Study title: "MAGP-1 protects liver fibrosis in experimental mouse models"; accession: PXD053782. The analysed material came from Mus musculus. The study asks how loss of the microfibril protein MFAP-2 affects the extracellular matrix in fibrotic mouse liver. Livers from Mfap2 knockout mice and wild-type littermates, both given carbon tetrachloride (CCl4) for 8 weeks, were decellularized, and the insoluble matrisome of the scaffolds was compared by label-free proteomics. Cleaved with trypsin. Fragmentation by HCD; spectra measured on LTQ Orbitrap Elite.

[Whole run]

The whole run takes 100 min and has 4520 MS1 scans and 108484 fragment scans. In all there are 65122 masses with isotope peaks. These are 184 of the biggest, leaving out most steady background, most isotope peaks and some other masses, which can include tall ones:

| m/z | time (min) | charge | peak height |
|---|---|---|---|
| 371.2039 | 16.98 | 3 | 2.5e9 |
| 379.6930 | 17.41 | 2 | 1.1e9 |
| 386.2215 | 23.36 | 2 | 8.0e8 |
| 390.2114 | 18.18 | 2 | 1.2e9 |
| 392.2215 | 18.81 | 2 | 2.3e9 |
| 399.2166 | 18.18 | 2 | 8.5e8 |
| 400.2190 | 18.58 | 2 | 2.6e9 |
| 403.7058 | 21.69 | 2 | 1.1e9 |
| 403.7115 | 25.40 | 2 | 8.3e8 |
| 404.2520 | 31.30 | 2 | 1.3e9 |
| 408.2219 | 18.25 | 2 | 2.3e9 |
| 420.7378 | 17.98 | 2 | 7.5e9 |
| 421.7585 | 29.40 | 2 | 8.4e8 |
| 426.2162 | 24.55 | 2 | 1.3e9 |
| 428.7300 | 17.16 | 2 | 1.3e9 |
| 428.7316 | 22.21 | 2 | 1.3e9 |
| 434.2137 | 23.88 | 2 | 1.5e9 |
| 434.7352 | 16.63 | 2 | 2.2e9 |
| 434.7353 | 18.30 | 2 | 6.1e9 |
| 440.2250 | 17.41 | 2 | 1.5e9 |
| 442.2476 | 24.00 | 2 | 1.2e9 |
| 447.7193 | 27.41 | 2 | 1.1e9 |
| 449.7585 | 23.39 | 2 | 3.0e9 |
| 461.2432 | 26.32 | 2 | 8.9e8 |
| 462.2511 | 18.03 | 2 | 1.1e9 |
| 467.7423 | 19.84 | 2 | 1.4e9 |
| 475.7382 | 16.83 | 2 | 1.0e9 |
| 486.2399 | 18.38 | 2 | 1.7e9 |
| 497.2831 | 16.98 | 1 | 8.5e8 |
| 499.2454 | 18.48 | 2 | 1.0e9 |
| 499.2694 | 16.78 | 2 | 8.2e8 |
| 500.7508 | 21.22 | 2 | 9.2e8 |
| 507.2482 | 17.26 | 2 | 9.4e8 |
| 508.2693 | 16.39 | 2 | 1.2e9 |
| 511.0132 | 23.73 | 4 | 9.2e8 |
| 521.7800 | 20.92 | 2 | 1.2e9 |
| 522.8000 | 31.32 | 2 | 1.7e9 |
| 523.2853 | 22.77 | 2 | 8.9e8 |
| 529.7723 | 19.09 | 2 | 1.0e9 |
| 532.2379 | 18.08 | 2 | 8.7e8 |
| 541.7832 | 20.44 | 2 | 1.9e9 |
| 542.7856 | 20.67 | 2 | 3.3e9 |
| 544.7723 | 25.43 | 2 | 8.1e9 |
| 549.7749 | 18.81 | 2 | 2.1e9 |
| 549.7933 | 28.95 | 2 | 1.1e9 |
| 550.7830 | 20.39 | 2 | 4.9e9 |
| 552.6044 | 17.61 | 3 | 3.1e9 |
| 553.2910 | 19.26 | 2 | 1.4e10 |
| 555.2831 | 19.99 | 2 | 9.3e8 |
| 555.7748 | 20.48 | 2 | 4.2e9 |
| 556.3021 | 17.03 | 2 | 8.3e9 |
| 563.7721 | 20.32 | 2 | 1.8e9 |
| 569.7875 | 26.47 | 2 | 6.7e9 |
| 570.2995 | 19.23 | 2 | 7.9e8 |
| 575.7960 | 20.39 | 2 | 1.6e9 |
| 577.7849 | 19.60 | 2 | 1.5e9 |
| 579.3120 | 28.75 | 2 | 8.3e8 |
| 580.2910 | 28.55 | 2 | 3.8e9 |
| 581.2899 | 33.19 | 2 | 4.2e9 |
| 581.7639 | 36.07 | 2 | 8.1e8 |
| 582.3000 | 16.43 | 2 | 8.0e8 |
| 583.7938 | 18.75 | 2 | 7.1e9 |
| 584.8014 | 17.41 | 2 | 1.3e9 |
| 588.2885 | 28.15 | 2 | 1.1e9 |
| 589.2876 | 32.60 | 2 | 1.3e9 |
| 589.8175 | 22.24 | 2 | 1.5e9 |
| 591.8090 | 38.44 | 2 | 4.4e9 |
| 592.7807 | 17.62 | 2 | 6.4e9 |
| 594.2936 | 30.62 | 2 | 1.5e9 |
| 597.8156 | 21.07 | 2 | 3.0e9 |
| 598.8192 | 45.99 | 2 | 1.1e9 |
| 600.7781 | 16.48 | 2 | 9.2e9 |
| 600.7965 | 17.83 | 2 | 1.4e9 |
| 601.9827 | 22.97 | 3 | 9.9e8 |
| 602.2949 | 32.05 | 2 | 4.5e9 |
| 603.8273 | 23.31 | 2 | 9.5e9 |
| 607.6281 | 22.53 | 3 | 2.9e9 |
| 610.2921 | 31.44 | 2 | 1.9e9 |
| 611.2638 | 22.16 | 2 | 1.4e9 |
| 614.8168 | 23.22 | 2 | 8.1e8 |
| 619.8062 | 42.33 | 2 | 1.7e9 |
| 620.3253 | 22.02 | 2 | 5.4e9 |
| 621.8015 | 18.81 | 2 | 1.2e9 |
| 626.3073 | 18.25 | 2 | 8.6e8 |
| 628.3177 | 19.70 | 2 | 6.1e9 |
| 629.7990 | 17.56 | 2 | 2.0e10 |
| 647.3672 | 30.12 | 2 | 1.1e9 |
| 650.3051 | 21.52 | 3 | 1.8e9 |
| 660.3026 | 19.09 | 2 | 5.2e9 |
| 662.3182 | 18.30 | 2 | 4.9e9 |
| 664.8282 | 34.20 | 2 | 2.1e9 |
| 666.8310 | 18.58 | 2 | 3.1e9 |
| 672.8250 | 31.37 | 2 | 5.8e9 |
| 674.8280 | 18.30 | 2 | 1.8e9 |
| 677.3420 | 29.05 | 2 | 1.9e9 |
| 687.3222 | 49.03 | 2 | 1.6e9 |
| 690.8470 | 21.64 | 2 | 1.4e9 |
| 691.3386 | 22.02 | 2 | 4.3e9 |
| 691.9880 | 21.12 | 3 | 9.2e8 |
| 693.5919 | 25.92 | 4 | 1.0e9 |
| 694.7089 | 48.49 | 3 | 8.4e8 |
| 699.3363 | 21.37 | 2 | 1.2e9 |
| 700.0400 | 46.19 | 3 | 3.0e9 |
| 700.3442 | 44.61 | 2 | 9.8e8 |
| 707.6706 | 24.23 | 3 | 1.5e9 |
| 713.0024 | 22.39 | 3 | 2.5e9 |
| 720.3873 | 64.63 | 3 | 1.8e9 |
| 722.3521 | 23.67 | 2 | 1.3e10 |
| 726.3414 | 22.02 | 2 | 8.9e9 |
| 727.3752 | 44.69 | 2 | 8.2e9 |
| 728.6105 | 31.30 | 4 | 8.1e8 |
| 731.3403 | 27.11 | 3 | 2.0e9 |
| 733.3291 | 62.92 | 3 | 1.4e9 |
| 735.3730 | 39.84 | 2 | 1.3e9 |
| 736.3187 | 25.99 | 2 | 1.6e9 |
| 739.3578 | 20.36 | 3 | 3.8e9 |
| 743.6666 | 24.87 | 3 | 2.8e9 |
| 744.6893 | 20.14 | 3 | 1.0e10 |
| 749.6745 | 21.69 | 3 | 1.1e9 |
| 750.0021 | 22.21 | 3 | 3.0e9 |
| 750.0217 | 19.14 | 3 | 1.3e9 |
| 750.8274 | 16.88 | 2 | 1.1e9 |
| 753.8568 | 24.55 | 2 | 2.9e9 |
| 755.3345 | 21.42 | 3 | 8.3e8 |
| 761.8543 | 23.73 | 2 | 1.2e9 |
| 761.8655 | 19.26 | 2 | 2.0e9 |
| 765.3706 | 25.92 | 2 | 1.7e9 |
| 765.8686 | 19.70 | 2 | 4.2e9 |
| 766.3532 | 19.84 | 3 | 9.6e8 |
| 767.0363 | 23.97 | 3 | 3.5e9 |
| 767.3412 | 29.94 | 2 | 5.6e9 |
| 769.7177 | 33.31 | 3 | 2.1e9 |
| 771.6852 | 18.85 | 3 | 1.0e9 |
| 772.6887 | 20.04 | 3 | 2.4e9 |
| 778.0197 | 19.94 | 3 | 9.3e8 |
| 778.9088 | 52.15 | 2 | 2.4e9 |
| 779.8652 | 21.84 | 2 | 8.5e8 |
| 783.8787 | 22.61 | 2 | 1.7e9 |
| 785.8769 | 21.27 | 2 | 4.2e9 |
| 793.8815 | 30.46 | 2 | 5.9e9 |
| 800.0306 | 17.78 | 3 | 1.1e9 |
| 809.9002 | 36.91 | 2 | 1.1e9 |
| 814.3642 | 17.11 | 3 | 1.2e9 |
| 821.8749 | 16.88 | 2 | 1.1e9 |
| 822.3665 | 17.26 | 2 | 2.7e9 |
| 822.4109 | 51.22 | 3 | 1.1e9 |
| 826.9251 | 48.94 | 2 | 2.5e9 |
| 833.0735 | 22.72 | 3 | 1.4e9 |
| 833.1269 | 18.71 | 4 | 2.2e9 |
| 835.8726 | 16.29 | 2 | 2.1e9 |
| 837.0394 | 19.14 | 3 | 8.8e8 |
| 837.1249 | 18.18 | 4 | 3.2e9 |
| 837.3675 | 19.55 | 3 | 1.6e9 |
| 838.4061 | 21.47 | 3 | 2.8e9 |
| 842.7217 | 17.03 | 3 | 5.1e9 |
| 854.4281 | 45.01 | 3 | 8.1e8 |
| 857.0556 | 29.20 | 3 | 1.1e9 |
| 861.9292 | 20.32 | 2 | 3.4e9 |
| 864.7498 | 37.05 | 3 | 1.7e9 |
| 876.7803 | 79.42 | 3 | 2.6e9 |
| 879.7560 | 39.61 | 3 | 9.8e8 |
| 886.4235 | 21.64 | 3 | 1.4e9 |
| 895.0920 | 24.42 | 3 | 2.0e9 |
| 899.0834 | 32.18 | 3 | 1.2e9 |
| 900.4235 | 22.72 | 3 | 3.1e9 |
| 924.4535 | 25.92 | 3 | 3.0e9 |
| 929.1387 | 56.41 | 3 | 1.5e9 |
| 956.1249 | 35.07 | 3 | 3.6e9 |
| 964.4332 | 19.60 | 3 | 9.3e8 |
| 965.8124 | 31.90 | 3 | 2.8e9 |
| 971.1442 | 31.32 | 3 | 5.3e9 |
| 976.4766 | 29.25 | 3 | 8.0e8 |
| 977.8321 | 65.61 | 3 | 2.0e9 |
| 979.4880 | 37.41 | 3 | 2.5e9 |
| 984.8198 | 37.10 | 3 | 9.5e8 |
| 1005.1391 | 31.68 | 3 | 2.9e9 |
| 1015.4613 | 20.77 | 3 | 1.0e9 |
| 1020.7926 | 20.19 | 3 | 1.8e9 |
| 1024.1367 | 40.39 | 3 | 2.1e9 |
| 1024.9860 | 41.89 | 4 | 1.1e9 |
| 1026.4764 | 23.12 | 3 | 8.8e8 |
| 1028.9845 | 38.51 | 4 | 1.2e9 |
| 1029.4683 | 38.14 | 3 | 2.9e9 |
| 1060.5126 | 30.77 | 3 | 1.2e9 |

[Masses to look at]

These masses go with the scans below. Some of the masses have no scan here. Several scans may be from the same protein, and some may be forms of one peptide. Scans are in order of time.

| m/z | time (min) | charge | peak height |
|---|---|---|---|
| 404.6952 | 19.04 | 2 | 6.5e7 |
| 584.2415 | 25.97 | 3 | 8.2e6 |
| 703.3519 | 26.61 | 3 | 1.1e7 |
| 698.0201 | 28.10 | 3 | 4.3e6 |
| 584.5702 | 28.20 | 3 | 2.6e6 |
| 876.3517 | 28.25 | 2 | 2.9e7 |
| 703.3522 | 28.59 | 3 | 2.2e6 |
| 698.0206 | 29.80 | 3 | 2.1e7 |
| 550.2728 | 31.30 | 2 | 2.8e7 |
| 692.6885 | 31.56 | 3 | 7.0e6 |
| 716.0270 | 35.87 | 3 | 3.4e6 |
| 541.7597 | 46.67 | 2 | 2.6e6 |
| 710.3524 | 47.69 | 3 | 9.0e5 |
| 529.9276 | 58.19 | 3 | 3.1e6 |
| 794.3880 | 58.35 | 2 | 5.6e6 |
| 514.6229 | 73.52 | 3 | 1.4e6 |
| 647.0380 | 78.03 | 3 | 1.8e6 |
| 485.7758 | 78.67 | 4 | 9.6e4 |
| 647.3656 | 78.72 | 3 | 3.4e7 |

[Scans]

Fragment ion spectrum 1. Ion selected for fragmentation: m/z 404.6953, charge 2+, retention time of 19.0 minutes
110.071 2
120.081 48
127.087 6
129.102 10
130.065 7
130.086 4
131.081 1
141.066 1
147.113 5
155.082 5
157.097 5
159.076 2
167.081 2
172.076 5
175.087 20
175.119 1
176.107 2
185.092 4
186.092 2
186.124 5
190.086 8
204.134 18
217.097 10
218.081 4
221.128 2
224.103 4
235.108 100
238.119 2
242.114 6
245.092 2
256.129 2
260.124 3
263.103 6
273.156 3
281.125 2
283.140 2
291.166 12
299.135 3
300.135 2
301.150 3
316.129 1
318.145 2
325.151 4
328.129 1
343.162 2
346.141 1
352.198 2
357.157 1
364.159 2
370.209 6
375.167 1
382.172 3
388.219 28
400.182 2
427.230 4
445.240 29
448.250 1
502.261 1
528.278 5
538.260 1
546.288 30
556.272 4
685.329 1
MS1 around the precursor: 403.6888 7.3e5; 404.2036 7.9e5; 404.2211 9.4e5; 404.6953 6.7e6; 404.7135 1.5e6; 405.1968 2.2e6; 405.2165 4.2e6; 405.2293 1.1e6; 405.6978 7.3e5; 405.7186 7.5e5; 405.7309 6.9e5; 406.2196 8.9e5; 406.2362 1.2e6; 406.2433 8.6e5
Candidate peptides:
1. DFTGPSGK | confident
Marked peaks: 120.081 imm F | 127.087 int GP-CO | 129.102 y1-H2O | 130.086 y1-NH3 | 131.081 int TG-CO | 141.066 int TG-H2O | 147.113 y1 | 155.082 int GP | 157.097 int PS-CO | 159.076 int TG | 167.081 int PS-H2O | 185.092 int PS | 186.124 y2-H2O | 204.134 y2 | 224.103 int GPS-H2O | 235.108 a2 | 238.119 int TGP-H2O | 242.114 int GPS | 245.092 b2-H2O | 256.129 int TGP | 263.103 b2 | 273.156 y3-H2O | 291.166 y3 | 299.135 int GPSG | 343.162 int TGPS | 346.141 b3-H2O | 370.209 y4-H2O | 388.219 y4 | 427.230 y5-H2O | 445.240 y5 | 528.278 y6-H2O | 546.288 y6

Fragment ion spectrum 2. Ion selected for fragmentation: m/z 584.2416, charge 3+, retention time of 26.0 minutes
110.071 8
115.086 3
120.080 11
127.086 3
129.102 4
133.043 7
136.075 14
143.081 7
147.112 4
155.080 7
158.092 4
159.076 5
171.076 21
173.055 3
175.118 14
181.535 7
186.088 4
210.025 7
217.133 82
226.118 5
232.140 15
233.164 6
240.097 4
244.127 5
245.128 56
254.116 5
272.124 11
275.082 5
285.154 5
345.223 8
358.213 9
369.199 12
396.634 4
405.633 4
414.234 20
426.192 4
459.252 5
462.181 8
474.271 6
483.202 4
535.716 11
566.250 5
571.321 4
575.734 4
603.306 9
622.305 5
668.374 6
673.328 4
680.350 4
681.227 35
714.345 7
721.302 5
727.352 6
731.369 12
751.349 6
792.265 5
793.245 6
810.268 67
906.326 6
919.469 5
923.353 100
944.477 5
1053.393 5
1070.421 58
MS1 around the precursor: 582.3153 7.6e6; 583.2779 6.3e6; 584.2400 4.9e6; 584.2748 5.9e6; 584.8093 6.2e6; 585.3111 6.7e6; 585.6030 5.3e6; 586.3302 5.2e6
Candidate peptides:
1. GDEGC(cam)GAC(cam)GGVQEELGR | fairly confident
Marked peaks: 133.043 imm C(cam) | 158.092 y1-NH3 | 173.055 b2 | 175.118 y1 | 232.140 y2 | 345.223 y3 | 474.271 y4 | 603.306 y5 | 714.345 y6-NH3 | 731.369 y6 | 944.477 y9

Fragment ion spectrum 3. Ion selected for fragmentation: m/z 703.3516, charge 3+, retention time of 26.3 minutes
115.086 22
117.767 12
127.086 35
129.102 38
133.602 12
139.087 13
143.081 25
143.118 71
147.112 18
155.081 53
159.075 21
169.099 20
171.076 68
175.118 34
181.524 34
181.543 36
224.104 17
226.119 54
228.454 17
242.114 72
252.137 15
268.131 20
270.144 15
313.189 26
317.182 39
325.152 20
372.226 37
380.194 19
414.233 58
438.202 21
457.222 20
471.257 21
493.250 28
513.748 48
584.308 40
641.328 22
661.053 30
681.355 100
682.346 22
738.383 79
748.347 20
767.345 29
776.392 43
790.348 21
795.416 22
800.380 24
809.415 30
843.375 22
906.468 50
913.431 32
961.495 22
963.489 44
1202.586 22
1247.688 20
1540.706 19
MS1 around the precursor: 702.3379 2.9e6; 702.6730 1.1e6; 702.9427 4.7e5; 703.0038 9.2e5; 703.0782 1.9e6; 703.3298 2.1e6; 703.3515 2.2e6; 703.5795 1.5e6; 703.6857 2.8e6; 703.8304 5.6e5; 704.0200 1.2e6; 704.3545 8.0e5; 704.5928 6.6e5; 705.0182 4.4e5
Candidate peptides:
1. AGPP(ox)GPP(ox)GLQGPSGPAGPP(ox)GPP(ox)GK | tentative
2. AGPPGP(ox)P(ox)GLQGPSGPAGPP(ox)GPP(ox)GK | doubtful
3. AGP(ox)PGPP(ox)GLQGPSGPAGPP(ox)GPP(ox)GK | doubtful
Marked peaks (best match): 129.102 y1-H2O | 147.112 y1 | 224.104 int GPS-H2O | 226.119 b3 | 242.114 int GPS | 268.131 int GPP(ox) | 317.182 y3 | 325.152 int GPP(ox)G | 414.233 y4 | 471.257 y5 | 493.250 b6 | 584.308 y6 | 681.355 y7 | 738.383 y8 | 776.392 b9 | 809.415 y9 | 906.468 y10 | 963.489 y11 | 1202.586 b14

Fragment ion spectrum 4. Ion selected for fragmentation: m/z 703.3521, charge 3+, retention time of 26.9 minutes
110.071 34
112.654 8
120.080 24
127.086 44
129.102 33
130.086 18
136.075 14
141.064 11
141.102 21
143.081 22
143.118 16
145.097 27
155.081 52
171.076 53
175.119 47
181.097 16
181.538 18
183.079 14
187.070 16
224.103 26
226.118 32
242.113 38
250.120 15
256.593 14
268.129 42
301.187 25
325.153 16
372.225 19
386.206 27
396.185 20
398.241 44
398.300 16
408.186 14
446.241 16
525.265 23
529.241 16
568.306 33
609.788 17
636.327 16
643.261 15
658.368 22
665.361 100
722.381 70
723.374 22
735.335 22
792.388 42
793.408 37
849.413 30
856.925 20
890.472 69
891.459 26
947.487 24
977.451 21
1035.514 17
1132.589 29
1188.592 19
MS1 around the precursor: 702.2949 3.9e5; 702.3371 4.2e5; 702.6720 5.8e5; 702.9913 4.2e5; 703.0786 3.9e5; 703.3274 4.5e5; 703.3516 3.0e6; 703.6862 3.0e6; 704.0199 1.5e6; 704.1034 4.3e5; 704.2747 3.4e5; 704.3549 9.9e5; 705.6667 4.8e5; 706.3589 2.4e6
Candidate peptides:
1. AGPP(ox)GP(ox)P(ox)GLQGPSGPAGPP(ox)GPPGK | tentative
2. AGP(ox)PGP(ox)P(ox)GLQGPSGPAGPP(ox)GPPGK | doubtful
3. AGP(ox)P(ox)GPP(ox)GLQGPSGPAGPP(ox)GPPGK | doubtful
Marked peaks (best match): 129.102 y1-H2O | 130.086 y1-NH3 | 224.103 int GPS-H2O | 226.118 b3 | 242.113 int GPS | 268.129 int GPP(ox) | 301.187 y3 | 396.185 b5 | 398.241 y4 | 525.265 int P(ox)P(ox)GLQ | 568.306 y6 | 665.361 y7 | 722.381 y8 | 792.388 b9 | 793.408 y9 | 856.925 y19^2 | 890.472 y10 | 947.487 y11 | 977.451 b11 | 1188.592 y14

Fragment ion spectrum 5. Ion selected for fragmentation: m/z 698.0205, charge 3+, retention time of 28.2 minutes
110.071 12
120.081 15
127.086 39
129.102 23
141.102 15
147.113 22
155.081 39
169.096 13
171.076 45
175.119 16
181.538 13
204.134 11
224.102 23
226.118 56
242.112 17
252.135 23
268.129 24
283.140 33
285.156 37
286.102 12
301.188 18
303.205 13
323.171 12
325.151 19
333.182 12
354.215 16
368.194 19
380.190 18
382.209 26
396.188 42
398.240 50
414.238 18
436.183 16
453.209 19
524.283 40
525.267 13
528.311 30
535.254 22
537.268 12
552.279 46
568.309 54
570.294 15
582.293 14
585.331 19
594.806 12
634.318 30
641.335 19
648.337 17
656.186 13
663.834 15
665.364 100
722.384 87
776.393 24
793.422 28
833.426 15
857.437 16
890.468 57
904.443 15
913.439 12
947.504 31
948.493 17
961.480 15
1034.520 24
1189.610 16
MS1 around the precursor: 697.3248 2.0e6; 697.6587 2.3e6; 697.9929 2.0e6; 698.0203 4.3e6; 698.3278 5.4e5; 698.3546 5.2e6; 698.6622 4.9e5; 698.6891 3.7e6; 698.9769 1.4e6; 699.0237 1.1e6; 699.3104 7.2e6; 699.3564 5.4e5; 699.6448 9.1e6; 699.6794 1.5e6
Candidate peptides:
1. AGPP(ox)GPP(ox)GLQGPSGPAGPP(ox)GPPGK | tentative
Marked peaks: 127.086 int GP-CO | 129.102 y1-H2O | 141.102 int PA-CO | 147.113 y1 | 155.081 int GP | 169.096 int PA | 171.076 int P(ox)G | 204.134 y2 | 224.102 int GPS-H2O | 226.118 b3 | 242.112 int GPS | 252.135 int GPP | 268.129 int GPP(ox) | 283.140 int QGP | 301.188 y3 | 323.171 int PAGP | 325.151 int GPP(ox)G | 333.182 y7^2 | 368.194 a5 | 396.188 b5 | 398.240 y4 | 535.254 int PP(ox)GPP(ox)G | 568.309 y6 | 594.806 y14^2 | 648.337 y7-NH3 | 665.364 y7 | 722.384 y8 | 776.393 b9 | 793.422 y9 | 890.468 y10 | 904.443 b10 | 947.504 y11 | 961.480 b11 | 1034.520 y12

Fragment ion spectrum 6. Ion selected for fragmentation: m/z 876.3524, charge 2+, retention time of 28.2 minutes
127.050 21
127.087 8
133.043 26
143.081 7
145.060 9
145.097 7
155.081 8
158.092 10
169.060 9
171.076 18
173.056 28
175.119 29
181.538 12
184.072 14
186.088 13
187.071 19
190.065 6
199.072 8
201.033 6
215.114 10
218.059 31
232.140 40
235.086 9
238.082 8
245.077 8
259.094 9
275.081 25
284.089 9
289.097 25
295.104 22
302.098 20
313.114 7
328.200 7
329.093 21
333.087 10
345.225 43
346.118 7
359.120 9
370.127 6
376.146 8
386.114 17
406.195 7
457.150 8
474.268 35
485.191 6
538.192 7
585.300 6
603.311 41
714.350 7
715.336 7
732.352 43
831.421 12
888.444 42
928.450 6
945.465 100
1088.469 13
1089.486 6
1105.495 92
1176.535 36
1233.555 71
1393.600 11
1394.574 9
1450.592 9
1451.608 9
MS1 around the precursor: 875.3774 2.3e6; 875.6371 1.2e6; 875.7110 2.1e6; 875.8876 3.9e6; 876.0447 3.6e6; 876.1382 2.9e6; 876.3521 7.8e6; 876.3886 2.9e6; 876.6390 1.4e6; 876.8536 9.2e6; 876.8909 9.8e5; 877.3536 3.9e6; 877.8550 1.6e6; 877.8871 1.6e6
Against scan 2, this peptide measures about 0.99 Da heavier. The peaks in common include that scan's b2, y1, y2, y3, y4 and y5. Shifted by that mass: that scan's y6 to 732.352, y9 to 945.465.
Candidate peptides:
1. GDEGC(cam)GAC(cam)GGVQ(deam)EELGR | confident
Marked peaks: 133.043 imm C(cam) | 145.060 a2 | 158.092 y1-NH3 | 169.060 int EG-H2O | 173.056 b2 | 175.119 y1 | 187.071 int EG | 190.065 int GC(cam)-CO | 215.114 y2-NH3 | 218.059 int GC(cam) | 232.140 y2 | 245.077 int DE | 259.094 int Q(deam)E | 275.081 int GC(cam)G | 284.089 b3-H2O | 289.097 int C(cam)GA | 302.098 b3 | 328.200 y3-NH3 | 345.225 y3 | 346.118 int GC(cam)GA | 359.120 b4 | 474.268 y4 | 585.300 y5-H2O | 603.311 y5 | 732.352 y6 | 831.421 y7 | 888.444 y8 | 945.465 y9 | 1088.469 y10-NH3 | 1105.495 y10 | 1176.535 y11 | 1233.555 y12

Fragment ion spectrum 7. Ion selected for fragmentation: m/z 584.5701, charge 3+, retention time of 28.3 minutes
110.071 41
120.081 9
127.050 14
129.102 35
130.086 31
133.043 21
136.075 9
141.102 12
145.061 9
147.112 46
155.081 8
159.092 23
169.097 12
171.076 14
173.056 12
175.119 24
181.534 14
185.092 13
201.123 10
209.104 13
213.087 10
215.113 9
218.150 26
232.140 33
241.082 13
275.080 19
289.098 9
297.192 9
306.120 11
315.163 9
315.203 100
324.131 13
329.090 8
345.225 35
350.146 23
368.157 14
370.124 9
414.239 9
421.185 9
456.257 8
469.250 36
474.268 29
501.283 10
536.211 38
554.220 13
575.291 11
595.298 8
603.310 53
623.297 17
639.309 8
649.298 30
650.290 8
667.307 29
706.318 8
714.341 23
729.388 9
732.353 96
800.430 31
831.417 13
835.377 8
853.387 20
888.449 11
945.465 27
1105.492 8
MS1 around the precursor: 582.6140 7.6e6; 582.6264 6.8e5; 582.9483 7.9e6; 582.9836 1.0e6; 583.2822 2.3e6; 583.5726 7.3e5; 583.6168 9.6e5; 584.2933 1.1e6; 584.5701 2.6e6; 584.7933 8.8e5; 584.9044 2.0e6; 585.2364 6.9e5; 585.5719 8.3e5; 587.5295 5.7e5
The same neutral mass as scan 6, at another charge and at about the same time. Shared peaks include scan 6's y3, y4, y5, y6, y7, y8, y9 and y10.
Candidate peptides:
1. GDEGC(cam)GAC(cam)GGVQ(deam)EELGR | confident
Marked peaks: 133.043 imm C(cam) | 145.061 a2 | 173.056 b2 | 175.119 y1 | 215.113 y2-NH3 | 232.140 y2 | 275.080 int GC(cam)G | 289.098 int C(cam)GA | 345.225 y3 | 456.257 y4-H2O | 474.268 y4 | 603.310 y5 | 714.341 y6-H2O | 732.353 y6 | 831.417 y7 | 888.449 y8 | 945.465 y9 | 1105.492 y10

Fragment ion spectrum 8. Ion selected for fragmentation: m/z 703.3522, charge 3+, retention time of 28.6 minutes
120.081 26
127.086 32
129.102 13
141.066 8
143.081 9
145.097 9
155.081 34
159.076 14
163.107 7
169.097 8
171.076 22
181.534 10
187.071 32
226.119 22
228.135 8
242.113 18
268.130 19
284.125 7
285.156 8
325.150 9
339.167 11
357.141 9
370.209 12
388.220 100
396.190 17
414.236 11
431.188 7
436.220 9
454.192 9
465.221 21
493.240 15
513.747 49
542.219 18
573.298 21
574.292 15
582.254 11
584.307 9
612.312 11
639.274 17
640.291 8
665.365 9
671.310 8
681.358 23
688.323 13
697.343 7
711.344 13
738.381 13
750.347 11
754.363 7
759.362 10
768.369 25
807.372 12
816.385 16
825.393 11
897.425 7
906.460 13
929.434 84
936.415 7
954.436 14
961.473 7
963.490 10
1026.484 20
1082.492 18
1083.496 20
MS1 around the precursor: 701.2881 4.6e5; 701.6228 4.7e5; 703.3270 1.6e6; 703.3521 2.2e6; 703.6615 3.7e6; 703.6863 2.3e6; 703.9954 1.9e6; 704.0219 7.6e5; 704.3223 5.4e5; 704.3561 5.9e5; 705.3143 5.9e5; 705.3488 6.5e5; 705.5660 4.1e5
Candidate peptides:
1. AGPP(ox)GPP(ox)GLQGPSGPAGPP(ox)GPP(ox)GK | doubtful
Marked peaks: 129.102 y1-H2O | 226.119 b3 | 339.167 b4 | 396.190 b5 | 414.236 y4 | 493.240 b6 | 574.292 y13^2 | 584.307 y6 | 681.358 y7 | 697.343 prec-H2O^3 | 738.381 y8 | 906.460 y10 | 961.473 b11 | 963.490 y11

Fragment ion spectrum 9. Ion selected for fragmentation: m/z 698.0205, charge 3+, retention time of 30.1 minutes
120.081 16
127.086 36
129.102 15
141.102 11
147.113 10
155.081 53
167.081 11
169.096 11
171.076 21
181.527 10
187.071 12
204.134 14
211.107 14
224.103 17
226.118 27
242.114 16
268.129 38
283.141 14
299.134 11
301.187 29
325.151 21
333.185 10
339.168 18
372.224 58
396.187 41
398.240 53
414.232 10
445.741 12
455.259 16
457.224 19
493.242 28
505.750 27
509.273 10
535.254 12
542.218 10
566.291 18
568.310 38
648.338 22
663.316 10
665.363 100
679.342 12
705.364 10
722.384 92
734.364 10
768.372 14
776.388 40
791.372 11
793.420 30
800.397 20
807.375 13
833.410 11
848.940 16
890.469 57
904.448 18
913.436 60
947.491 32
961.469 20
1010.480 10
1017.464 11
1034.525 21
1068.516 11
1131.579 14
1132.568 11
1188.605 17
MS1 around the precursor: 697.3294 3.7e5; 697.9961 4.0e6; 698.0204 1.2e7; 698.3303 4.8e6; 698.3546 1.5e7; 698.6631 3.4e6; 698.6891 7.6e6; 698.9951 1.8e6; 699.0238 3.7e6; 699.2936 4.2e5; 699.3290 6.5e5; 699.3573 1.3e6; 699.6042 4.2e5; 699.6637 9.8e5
Candidate peptides:
1. AGPP(ox)GPP(ox)GLQGPSGPAGPP(ox)GPPGK | tentative
2. AGP(ox)PGPP(ox)GLQGPSGPAGPP(ox)GPPGK | doubtful
Marked peaks (best match): 127.086 int GP-CO | 129.102 y1-H2O | 141.102 int PA-CO | 147.113 y1 | 155.081 int GP | 169.096 int PA | 171.076 int P(ox)G | 204.134 y2 | 211.107 int PP(ox) | 224.103 int GPS-H2O | 226.118 b3 | 242.114 int GPS | 268.129 int GPP(ox) | 283.141 int QGP | 299.134 int GPSG | 301.187 y3 | 325.151 int GPP(ox)G | 333.185 y7^2 | 339.168 b4 | 396.187 b5 | 398.240 y4 | 445.741 y10^2 | 455.259 y5 | 493.242 b6 | 509.273 int PP(ox)GLQ | 535.254 int PP(ox)GPP(ox)G | 566.291 y13^2 | 568.310 y6 | 648.338 y7-NH3 | 663.316 b8 | 665.363 y7 | 705.364 y8-NH3 | 722.384 y8 | 776.388 b9 | 793.420 y9 | 800.397 y18^2 | 848.940 y19^2 | 890.469 y10 | 904.448 b10 | 947.491 y11 | 961.469 b11 | 1034.525 y12 | 1131.579 y13 | 1188.605 y14

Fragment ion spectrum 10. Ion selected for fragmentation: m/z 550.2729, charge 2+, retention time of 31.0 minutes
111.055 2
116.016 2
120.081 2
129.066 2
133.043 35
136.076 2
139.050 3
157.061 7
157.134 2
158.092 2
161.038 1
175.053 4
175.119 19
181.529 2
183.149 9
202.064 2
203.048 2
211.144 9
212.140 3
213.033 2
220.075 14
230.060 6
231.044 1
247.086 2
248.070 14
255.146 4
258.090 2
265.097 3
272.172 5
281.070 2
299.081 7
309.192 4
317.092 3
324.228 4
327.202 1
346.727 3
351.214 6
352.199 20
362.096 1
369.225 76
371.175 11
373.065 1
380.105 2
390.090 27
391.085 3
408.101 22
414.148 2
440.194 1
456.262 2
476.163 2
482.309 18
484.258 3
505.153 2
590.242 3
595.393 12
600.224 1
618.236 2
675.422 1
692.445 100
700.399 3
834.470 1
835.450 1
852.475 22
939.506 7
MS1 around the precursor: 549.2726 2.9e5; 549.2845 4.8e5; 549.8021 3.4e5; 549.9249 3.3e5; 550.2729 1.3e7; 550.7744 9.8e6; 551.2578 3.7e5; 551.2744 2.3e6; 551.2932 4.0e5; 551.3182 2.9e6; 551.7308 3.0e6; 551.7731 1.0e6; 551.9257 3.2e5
Candidate peptides:
1. C(cam)SC(cam)PLLPPR | confident
Marked peaks: 133.043 a1 | 158.092 y1-NH3 | 175.119 y1 | 183.149 int PL-CO | 211.144 int PL | 220.075 a2 | 230.060 b2-H2O | 248.070 b2 | 255.146 y2-NH3 | 258.090 int C(cam)P | 272.172 y2 | 324.228 int PLL | 346.727 y6^2 | 351.214 y3-H2O | 352.199 y3-NH3 | 369.225 y3 | 371.175 int C(cam)PL | 380.105 a3 | 390.090 b3-H2O | 408.101 b3 | 482.309 y4 | 484.258 int C(cam)PLL | 505.153 b4 | 590.242 a5 | 595.393 y5 | 600.224 b5-H2O | 618.236 b5 | 675.422 y6-NH3 | 692.445 y6 | 835.450 y7-NH3 | 852.475 y7 | 939.506 y8

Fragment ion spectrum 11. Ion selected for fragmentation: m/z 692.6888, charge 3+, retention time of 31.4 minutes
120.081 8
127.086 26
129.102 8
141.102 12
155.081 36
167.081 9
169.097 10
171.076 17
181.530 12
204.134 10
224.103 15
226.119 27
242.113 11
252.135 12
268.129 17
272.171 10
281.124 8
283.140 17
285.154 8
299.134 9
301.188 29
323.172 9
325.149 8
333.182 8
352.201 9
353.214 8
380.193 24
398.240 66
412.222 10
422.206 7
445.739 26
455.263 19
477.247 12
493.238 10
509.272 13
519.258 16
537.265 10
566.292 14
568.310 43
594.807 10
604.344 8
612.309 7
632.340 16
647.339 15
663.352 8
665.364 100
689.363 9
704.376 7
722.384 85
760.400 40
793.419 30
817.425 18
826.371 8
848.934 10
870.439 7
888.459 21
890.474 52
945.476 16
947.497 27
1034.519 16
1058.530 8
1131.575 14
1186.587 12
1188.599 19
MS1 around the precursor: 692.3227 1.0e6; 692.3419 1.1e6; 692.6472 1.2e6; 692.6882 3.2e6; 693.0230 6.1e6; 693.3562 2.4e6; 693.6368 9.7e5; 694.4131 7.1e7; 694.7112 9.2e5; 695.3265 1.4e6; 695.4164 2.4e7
Candidate peptides:
1. AGPPGPP(ox)GLQGPSGPAGPP(ox)GPPGK | leaning
Marked peaks: 127.086 int GP-CO | 129.102 y1-H2O | 141.102 int PA-CO | 155.081 int GP | 169.097 int PA | 171.076 int P(ox)G | 204.134 y2 | 224.103 int GPS-H2O | 226.119 b3 | 242.113 int GPS | 252.135 int GPP | 268.129 int GPP(ox) | 283.140 int QGP | 299.134 int GPSG | 301.188 y3 | 323.172 b4 | 325.149 int GPP(ox)G | 333.182 y7^2 | 352.201 a5 | 380.193 b5 | 398.240 y4 | 412.222 int P(ox)GLQ | 422.206 int PGPP(ox)G | 445.739 y10^2 | 455.263 y5 | 477.247 b6 | 493.238 int PAGPP(ox)G | 509.272 int PP(ox)GLQ | 519.258 int PPGPP(ox)G | 566.292 y13^2 | 568.310 y6 | 594.807 y14^2 | 665.364 y7 | 722.384 y8 | 760.400 b9 | 793.419 y9 | 848.934 y19^2 | 870.439 b10-H2O | 888.459 b10 | 890.474 y10 | 945.476 b11 | 947.497 y11 | 1034.519 y12 | 1131.575 y13 | 1186.587 b14 | 1188.599 y14

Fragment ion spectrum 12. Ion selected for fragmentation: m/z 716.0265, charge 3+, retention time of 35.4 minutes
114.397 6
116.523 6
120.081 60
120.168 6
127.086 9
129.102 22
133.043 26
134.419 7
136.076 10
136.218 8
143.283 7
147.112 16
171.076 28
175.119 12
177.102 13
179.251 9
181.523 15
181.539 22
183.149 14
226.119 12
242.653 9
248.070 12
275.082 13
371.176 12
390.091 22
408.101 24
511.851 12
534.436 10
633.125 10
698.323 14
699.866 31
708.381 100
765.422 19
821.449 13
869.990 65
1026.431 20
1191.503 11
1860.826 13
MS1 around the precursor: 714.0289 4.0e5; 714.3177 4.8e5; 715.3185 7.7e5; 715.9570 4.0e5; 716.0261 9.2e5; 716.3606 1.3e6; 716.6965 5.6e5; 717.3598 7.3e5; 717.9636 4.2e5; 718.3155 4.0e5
Relative to scan 10, the neutral mass is about 1046.53 Da heavier. Shared peaks include that scan's b2, b3 and y1. Moved by the same mass, divided by the ion's charge: scan 10's y6^2 to 869.990 (y19^2 here).
Candidate peptides:
1. C(cam)SC(cam)PLLPPRGPGAGPGVGGPSR | tentative
Marked peaks: 133.043 a1 | 175.119 y1 | 226.119 int PGA | 248.070 b2 | 371.176 int C(cam)PL | 390.091 b3-H2O | 408.101 b3 | 699.866 y16-NH3^2 | 708.381 y16^2 | 869.990 y19^2

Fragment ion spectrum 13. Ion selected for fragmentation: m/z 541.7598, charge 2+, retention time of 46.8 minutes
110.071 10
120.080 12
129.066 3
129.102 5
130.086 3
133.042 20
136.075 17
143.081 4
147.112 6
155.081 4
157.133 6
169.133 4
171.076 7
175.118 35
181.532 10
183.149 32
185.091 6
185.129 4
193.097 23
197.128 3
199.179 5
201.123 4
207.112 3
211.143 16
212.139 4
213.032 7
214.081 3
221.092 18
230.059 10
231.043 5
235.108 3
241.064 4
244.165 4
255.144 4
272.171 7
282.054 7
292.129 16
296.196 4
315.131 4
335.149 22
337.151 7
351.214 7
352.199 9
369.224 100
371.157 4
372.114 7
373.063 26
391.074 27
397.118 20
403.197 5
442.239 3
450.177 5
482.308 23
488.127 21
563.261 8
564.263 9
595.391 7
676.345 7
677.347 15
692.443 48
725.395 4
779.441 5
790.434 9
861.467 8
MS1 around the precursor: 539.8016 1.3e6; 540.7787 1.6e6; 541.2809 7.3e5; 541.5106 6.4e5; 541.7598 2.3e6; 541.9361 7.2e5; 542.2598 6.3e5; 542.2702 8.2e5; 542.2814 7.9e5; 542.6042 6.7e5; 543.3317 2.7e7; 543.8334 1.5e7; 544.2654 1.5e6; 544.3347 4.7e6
Against scan 10, the neutral mass is about 17.03 Da lighter. Shared peaks include that scan's y1, y2, y3, y4, y5 and y6. Shifted by that mass: scan 10's b2 to 231.043, b3 to 391.074, b4 to 488.127.
Candidate peptides:
1. C(pyrocam)SC(cam)PLLPPR | leaning
Marked peaks: 133.042 imm C(cam) | 175.118 y1 | 183.149 int PL-CO | 211.143 int PL | 213.032 b2-H2O | 231.043 b2 | 255.144 y2-NH3 | 272.171 y2 | 351.214 y3-H2O | 352.199 y3-NH3 | 369.224 y3 | 373.063 b3-H2O | 391.074 b3 | 482.308 y4 | 488.127 b4 | 595.391 y5 | 692.443 y6

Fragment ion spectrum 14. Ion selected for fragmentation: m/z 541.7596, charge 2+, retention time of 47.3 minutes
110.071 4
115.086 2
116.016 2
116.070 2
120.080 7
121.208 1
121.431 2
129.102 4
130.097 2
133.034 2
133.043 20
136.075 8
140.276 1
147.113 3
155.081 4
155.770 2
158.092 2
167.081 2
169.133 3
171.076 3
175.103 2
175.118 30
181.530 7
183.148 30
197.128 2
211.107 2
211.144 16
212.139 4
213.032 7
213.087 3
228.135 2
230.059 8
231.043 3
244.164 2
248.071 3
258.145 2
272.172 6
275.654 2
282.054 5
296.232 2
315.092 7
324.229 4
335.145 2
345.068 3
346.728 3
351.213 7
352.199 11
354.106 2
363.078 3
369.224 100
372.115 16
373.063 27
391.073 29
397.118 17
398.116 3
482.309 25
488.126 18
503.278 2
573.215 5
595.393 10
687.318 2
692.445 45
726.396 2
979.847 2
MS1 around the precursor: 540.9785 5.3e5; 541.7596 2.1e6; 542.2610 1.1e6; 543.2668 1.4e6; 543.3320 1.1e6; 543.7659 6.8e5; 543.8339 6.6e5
Against scan 10, the neutral mass is about 17.03 Da lighter. Recurring here: scan 10's y1, y2, y3, y4, y5, y6 and y6^2. Shifted by that mass: that scan's b2 to 231.043, b3 to 391.073, b4 to 488.126.
Candidate peptides:
1. C(pyrocam)SC(cam)PLLPPR | leaning
Marked peaks: 116.016 a1 | 133.043 imm C(cam) | 158.092 y1-NH3 | 175.118 y1 | 183.148 int PL-CO | 211.144 int PL | 213.032 b2-H2O | 230.059 int SC(cam)-H2O | 231.043 b2 | 248.071 int SC(cam) | 272.172 y2 | 324.229 int PLL | 346.728 y6^2 | 351.213 y3-H2O | 352.199 y3-NH3 | 363.078 a3 | 369.224 y3 | 373.063 b3-H2O | 391.073 b3 | 482.309 y4 | 488.126 b4 | 595.393 y5 | 692.445 y6

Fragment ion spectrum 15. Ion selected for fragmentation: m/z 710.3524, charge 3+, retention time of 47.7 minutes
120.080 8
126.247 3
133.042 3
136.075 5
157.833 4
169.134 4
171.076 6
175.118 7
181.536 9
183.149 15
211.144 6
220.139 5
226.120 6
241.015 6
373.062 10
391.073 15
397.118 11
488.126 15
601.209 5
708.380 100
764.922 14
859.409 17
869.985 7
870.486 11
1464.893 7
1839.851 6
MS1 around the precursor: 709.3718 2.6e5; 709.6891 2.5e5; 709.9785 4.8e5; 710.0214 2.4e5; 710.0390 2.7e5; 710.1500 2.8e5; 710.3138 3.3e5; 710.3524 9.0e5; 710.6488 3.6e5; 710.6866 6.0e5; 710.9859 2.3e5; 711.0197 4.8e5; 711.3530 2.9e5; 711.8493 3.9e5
Candidate peptides:
1. C(pyrocam)SC(cam)PLLPPRGPGAGPGVGGPSR | tentative
Marked peaks: 133.042 imm C(cam) | 175.118 y1 | 183.149 int PL-CO | 211.144 int PL | 226.120 int PGA | 373.062 b3-H2O | 391.073 b3 | 488.126 b4 | 601.209 b5 | 708.380 y16^2 | 764.922 y17^2 | 869.985 y19^2 | 870.486 y19^2 13C

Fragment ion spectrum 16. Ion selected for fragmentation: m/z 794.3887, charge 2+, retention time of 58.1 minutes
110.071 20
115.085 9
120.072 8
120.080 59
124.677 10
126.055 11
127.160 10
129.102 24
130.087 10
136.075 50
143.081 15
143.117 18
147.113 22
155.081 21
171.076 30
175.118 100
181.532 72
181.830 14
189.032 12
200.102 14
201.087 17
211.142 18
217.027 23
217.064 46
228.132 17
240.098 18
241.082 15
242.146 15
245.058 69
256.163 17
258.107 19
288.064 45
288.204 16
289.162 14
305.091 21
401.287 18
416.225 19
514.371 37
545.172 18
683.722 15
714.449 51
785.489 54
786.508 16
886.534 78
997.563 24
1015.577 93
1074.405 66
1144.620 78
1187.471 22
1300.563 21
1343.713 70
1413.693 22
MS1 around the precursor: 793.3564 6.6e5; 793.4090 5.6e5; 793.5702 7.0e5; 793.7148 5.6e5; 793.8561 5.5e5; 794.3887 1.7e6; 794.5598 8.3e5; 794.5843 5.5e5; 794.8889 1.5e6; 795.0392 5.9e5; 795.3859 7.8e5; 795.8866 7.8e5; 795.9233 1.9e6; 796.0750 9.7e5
Candidate peptides:
1. M(ox)D(-h2o)AQEETAAEILLR | fairly confident
Marked peaks: 115.085 int AA-CO | 143.081 int AA | 175.118 y1 | 200.102 int AQ | 201.087 int AE | 217.064 a2 | 240.098 int QE-H2O | 245.058 b2 | 258.107 int QE | 288.204 y2 | 401.287 y3 | 514.371 y4 | 714.449 y6 | 785.489 y7 | 886.534 y8 | 997.563 y9-H2O | 1015.577 y9 | 1074.405 b10 | 1144.620 y10 | 1300.563 b12 | 1343.713 y12

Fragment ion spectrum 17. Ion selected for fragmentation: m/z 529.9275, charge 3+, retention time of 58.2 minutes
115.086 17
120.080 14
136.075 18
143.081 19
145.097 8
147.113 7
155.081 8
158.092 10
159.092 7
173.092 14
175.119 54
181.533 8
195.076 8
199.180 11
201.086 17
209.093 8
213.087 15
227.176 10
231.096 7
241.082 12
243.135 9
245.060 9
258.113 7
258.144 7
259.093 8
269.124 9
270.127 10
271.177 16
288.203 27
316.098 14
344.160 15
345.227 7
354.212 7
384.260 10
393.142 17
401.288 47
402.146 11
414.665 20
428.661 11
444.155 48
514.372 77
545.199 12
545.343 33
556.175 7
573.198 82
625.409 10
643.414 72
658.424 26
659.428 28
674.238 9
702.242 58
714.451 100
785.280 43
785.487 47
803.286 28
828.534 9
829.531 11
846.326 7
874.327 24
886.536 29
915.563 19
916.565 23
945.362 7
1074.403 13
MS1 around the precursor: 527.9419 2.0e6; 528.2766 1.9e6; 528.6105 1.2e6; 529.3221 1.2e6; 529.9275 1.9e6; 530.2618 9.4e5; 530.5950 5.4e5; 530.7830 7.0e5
The same neutral mass as scan 16, in a different charge state and at about the same time. Recurring here: that scan's b10, y1, y2, y3, y4, y6, y7 and y8.
Candidate peptides:
1. M(ox)D(-h2o)AQEETAAEILLR | fairly confident
Marked peaks: 115.086 int AA-CO | 143.081 int AA | 145.097 int TA-CO | 155.081 int TA-H2O | 158.092 y1-NH3 | 173.092 int TA | 175.119 y1 | 199.180 int IL-CO | 201.086 int AE | 213.087 int ET-H2O | 227.176 int IL | 231.096 int ET | 241.082 int EE-H2O | 243.135 int EI | 245.060 b2 | 259.093 int EE | 271.177 y2-NH3 | 288.203 y2 | 316.098 b3 | 384.260 y3-NH3 | 401.288 y3 | 444.155 b4 | 514.372 y4 | 545.199 a5 | 556.175 b5-NH3 | 573.198 b5 | 625.409 y5-H2O | 643.414 y5 | 702.242 b6 | 714.451 y6 | 785.280 b7-H2O | 785.487 y7 | 803.286 b7 | 846.326 a8 | 874.327 b8 | 886.536 y8 | 945.362 b9 | 1074.403 b10

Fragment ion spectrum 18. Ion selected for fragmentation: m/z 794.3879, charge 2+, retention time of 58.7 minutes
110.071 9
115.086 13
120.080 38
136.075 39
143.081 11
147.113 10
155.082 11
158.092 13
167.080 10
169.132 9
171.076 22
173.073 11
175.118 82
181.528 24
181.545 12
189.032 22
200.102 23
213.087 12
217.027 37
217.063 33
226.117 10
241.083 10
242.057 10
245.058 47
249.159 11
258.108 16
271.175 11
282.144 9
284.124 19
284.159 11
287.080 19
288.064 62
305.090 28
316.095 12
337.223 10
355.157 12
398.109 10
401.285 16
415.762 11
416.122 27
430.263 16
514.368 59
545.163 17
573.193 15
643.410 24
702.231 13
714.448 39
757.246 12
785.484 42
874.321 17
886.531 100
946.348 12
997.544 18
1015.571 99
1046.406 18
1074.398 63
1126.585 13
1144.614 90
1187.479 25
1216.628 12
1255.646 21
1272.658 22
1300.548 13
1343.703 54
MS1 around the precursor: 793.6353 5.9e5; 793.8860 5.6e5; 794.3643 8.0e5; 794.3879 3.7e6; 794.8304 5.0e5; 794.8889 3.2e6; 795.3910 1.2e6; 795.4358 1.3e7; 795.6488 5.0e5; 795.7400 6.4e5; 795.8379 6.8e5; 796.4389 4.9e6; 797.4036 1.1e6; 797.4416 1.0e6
Same neutral mass as scan 17, in a different charge state. The peaks in common include scan 17's b10, y1, y3, y4, y5, y6, y7 and y8.
Candidate peptides:
1. M(ox)D(-h2o)AQEETAAEILLR | fairly confident
Marked peaks: 115.086 int AA-CO | 143.081 int AA | 158.092 y1-NH3 | 175.118 y1 | 200.102 int AQ | 217.063 a2 | 245.058 b2 | 258.108 int QE | 271.175 y2-NH3 | 316.095 b3 | 401.285 y3 | 514.368 y4 | 573.193 b5 | 643.410 y5 | 702.231 b6 | 714.448 y6 | 785.484 y7 | 874.321 b8 | 886.531 y8 | 1015.571 y9 | 1046.406 a10 | 1074.398 b10 | 1144.614 y10 | 1187.479 b11 | 1255.646 y11-NH3 | 1343.703 y12

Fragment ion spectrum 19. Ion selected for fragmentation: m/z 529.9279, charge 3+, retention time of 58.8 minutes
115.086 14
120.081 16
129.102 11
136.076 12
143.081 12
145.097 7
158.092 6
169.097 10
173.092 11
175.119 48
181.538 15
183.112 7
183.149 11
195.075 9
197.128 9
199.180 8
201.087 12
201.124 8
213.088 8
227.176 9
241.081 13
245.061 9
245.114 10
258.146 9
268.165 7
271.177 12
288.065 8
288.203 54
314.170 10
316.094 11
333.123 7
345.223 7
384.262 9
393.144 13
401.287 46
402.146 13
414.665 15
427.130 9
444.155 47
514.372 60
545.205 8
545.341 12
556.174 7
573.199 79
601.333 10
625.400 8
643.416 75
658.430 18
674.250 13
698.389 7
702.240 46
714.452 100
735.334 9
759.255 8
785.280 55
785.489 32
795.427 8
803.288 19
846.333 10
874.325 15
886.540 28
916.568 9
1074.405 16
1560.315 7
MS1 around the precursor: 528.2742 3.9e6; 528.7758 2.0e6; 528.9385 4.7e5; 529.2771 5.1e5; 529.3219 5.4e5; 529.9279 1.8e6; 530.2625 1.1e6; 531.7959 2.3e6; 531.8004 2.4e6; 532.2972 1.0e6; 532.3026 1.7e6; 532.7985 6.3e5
Same neutral mass as scan 18, in a different charge state and at about the same time. The peaks in common include scan 18's b10, y1, y3, y4, y5, y6, y7 and y8.
Candidate peptides:
1. M(ox)D(-h2o)AQEETAAEILLR | fairly confident
Marked peaks: 115.086 int AA-CO | 143.081 int AA | 145.097 int TA-CO | 158.092 y1-NH3 | 173.092 int TA | 175.119 y1 | 199.180 int IL-CO | 201.087 int AE | 227.176 int IL | 245.061 b2 | 271.177 y2-NH3 | 288.203 y2 | 314.170 int AEI | 316.094 b3 | 384.262 y3-NH3 | 401.287 y3 | 427.130 b4-NH3 | 444.155 b4 | 514.372 y4 | 545.205 a5 | 556.174 b5-NH3 | 573.199 b5 | 625.400 y5-H2O | 643.416 y5 | 674.250 a6 | 702.240 b6 | 714.452 y6 | 785.280 b7-H2O | 785.489 y7 | 803.288 b7 | 846.333 a8 | 874.325 b8 | 886.540 y8 | 1074.405 b10

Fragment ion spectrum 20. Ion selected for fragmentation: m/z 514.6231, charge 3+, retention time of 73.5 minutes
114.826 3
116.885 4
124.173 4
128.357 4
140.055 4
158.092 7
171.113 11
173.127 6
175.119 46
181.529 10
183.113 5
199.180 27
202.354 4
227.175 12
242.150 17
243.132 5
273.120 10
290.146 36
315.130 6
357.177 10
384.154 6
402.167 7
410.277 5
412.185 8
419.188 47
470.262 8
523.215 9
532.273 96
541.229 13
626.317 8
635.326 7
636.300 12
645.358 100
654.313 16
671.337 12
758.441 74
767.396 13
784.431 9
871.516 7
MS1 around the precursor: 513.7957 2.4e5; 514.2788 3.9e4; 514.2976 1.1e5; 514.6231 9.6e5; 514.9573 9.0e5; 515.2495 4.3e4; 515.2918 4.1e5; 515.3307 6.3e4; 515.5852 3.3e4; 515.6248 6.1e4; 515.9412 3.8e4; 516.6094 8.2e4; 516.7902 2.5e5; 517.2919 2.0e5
Candidate peptides:
1. LGALN(deam)NSLLLLEDR | fairly confident
Marked peaks: 158.092 y1-NH3 | 171.113 b2 | 175.119 y1 | 199.180 int LL-CO | 227.175 int LL | 242.150 b3 | 243.132 int LE | 273.120 y2-NH3 | 290.146 y2 | 357.177 int GALN(deam) | 419.188 y3 | 470.262 b5 | 532.273 y4 | 645.358 y5 | 654.313 b7-NH3 | 671.337 b7 | 758.441 y6 | 767.396 b8-NH3

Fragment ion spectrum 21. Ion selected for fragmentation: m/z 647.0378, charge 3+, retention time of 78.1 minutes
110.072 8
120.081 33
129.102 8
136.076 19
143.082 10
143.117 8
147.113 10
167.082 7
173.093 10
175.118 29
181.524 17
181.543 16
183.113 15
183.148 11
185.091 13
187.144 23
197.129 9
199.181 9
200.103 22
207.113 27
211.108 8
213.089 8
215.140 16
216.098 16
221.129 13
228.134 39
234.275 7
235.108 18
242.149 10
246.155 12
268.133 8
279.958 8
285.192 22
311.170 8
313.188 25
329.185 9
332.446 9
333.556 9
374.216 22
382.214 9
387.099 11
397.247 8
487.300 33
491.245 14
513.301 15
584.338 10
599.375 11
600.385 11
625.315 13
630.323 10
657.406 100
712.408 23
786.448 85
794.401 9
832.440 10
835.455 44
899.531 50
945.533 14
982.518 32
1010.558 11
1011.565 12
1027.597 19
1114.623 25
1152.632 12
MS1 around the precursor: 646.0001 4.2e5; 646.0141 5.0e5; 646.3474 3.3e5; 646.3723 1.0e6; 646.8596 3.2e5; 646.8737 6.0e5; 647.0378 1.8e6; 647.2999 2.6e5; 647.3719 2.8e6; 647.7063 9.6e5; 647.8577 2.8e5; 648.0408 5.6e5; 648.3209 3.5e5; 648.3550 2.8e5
Candidate peptides:
1. LNLTAAQLSQLEGLLQAR | confident
Marked peaks: 143.082 int AA | 173.093 int TA | 175.118 y1 | 187.144 int LT-CO | 197.129 int LT-H2O | 200.103 int AQ | 211.108 b2-NH3 | 215.140 int LT | 216.098 int SQ | 228.134 b2 | 242.149 int QL | 246.155 y2 | 311.170 int NLT-H2O | 313.188 int AQL | 329.185 int NLT | 374.216 y3 | 487.300 y4 | 513.301 b5 | 584.338 b6 | 600.385 y5 | 657.406 y6 | 786.448 y7 | 899.531 y8 | 1010.558 y9-NH3 | 1011.565 y9-NH3 13C | 1027.597 y9 | 1114.623 y10

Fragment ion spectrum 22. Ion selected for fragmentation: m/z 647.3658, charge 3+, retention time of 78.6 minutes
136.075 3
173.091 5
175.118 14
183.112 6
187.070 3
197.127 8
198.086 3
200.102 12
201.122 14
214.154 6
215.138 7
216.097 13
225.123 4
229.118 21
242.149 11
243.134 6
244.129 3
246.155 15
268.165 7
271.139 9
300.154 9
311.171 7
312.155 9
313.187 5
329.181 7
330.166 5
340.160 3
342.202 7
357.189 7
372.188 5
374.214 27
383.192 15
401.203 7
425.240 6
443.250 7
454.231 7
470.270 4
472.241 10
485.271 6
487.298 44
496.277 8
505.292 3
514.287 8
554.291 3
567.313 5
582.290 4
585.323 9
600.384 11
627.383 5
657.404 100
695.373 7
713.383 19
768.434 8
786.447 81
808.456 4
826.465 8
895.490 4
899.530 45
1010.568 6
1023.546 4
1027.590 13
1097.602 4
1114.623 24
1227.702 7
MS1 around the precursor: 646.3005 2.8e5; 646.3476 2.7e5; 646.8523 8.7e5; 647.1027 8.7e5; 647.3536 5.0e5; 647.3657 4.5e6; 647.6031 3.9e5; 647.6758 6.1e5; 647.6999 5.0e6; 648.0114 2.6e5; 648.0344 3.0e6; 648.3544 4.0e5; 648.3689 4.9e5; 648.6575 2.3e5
Compared with scan 21, the neutral mass is about 0.98 Da heavier. Shared peaks include scan 21's y3, y4, y5, y6, y7, y8, y9 and y10. Shifted by that mass: that scan's b2 to 229.118, b5 to 514.287, b6 to 585.323.
Candidate peptides:
1. LN(deam)LTAAQLSQLEGLLQAR | confident
Marked peaks: 173.091 int TA | 175.118 y1 | 187.070 int EG | 197.127 int LT-H2O | 198.086 int SQ-H2O | 200.102 int AQ | 201.122 a2 | 214.154 int QL-CO | 215.138 int LT | 216.097 int SQ | 225.123 int LE-H2O | 229.118 b2 | 242.149 int QL | 243.134 int LE | 244.129 int TAA | 246.155 y2 | 271.139 int AAQ | 300.154 int LEG | 311.171 int QLS-H2O | 312.155 int N(deam)LT-H2O | 313.187 int AQL | 329.181 int QLS | 330.166 int N(deam)LT | 342.202 b3 | 357.189 y3-NH3 | 372.188 int TAAQ | 374.214 y3 | 401.203 int N(deam)LTA | 425.240 b4-H2O | 443.250 b4 | 470.270 y4-NH3 | 487.298 y4 | 496.277 b5-H2O | 505.292 y9-H2O^2 | 514.287 b5 | 567.313 b6-H2O | 585.323 b6 | 600.384 y5 | 657.404 y6 | 695.373 b7-H2O | 713.383 b7 | 768.434 y7-H2O | 786.447 y7 | 808.456 b8-H2O | 826.465 b8 | 895.490 b9-H2O | 899.530 y8 | 1010.568 y9-NH3 | 1023.546 b10-H2O | 1027.590 y9 | 1097.602 y10-NH3 | 1114.623 y10 | 1227.702 y11

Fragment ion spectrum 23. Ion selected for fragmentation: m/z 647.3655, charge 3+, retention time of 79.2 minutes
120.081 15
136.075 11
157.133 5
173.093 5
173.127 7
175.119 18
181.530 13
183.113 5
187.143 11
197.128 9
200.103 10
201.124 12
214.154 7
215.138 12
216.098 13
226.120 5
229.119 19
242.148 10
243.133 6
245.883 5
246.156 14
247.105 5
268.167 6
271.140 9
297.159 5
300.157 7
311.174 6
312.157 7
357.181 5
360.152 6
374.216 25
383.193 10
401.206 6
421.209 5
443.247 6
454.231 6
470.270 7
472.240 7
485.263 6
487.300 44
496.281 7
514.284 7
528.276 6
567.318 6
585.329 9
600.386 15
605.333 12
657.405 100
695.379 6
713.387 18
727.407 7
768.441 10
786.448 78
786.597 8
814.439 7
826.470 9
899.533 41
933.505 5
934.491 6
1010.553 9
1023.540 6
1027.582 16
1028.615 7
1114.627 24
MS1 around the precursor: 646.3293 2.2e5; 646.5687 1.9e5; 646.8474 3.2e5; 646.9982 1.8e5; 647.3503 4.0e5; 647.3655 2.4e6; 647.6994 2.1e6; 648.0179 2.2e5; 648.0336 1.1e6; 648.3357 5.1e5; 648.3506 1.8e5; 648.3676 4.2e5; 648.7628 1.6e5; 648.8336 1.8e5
The same precursor as scan 22. Shared peaks include that scan's y3, y4, y5, y6, y7, y8, y9 and y10.
Candidate peptides:
1. LN(deam)LTAAQLSQLEGLLQAR | confident
Marked peaks: 173.093 int TA | 175.119 y1 | 187.143 int LT-CO | 197.128 int LT-H2O | 200.103 int AQ | 201.124 a2 | 214.154 int QL-CO | 215.138 int LT | 216.098 int SQ | 229.119 b2 | 242.148 int QL | 243.133 int LE | 246.156 y2 | 271.140 int AAQ | 300.157 int LEG | 374.216 y3 | 401.206 int N(deam)LTA | 443.247 b4 | 470.270 y4-NH3 | 487.300 y4 | 496.281 b5-H2O | 514.284 b5 | 567.318 b6-H2O | 585.329 b6 | 600.386 y5 | 657.405 y6 | 695.379 b7-H2O | 713.387 b7 | 768.441 y7-H2O | 786.448 y7 | 826.470 b8 | 899.533 y8 | 1010.553 y9-NH3 | 1023.540 b10-H2O | 1027.582 y9 | 1114.627 y10

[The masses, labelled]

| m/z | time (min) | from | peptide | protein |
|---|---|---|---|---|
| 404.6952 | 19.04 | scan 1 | DFTGPSGK | Emilin1 |
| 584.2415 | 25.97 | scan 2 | GDEGC(cam)GAC(cam)GGVQEELGR | Emilin1 |
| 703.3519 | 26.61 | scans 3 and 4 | AGPP(ox)GP(ox)P(ox)GLQGPSGPAGPP(ox)GPPGK (uncertain) | Emilin1, if the peptide is right |
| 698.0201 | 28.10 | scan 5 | AGPP(ox)GPP(ox)GLQGPSGPAGPP(ox)GPPGK (uncertain) | Emilin1, if the peptide is right |
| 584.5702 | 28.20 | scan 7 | GDEGC(cam)GAC(cam)GGVQ(deam)EELGR | Emilin1 |
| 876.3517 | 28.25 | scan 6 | GDEGC(cam)GAC(cam)GGVQ(deam)EELGR | Emilin1 |
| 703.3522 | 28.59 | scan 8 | AGPP(ox)GPP(ox)GLQGPSGPAGPP(ox)GPP(ox)GK (only a guess) | Emilin1, if the peptide is right |
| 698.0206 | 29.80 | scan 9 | AGPP(ox)GPP(ox)GLQGPSGPAGPP(ox)GPPGK (uncertain) | Emilin1, if the peptide is right |
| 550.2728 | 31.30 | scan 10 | C(cam)SC(cam)PLLPPR | Emilin1 |
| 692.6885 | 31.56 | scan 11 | AGPPGPP(ox)GLQGPSGPAGPP(ox)GPPGK (uncertain) | Emilin1, if the peptide is right |
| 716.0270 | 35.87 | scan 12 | C(cam)SC(cam)PLLPPRGPGAGPGVGGPSR (uncertain) | Emilin1, if the peptide is right |
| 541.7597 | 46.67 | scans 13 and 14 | C(pyrocam)SC(cam)PLLPPR (uncertain) | Emilin1, if the peptide is right |
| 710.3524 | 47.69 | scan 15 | C(pyrocam)SC(cam)PLLPPRGPGAGPGVGGPSR (only a guess) | Emilin1, if the peptide is right |
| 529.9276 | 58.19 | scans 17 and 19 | M(ox)D(-h2o)AQEETAAEILLR | Emilin1 |
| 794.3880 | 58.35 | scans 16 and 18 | M(ox)D(-h2o)AQEETAAEILLR | Emilin1 |
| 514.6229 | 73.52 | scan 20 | LGALN(deam)NSLLLLEDR | Emilin1 |
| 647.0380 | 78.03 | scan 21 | LNLTAAQLSQLEGLLQAR | Emilin1 |
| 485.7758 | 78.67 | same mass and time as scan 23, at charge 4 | LN(deam)LTAAQLSQLEGLLQAR | Emilin1 |
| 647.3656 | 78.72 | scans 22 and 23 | LN(deam)LTAAQLSQLEGLLQAR | Emilin1 |

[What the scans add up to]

- Scans 1, 2, 6, 7, 10, 16, 17, 18, 19, 20, 21, 22 and 23: 6 peptides of EMILIN-1 (Emilin1, Q99K41). These scans cover residues 547-595, 603-611, 791-804 and 812-819 of its 1017 residues. Scans 3, 4, 5, 8, 9, 11, 12, 13, 14 and 15 may belong here too.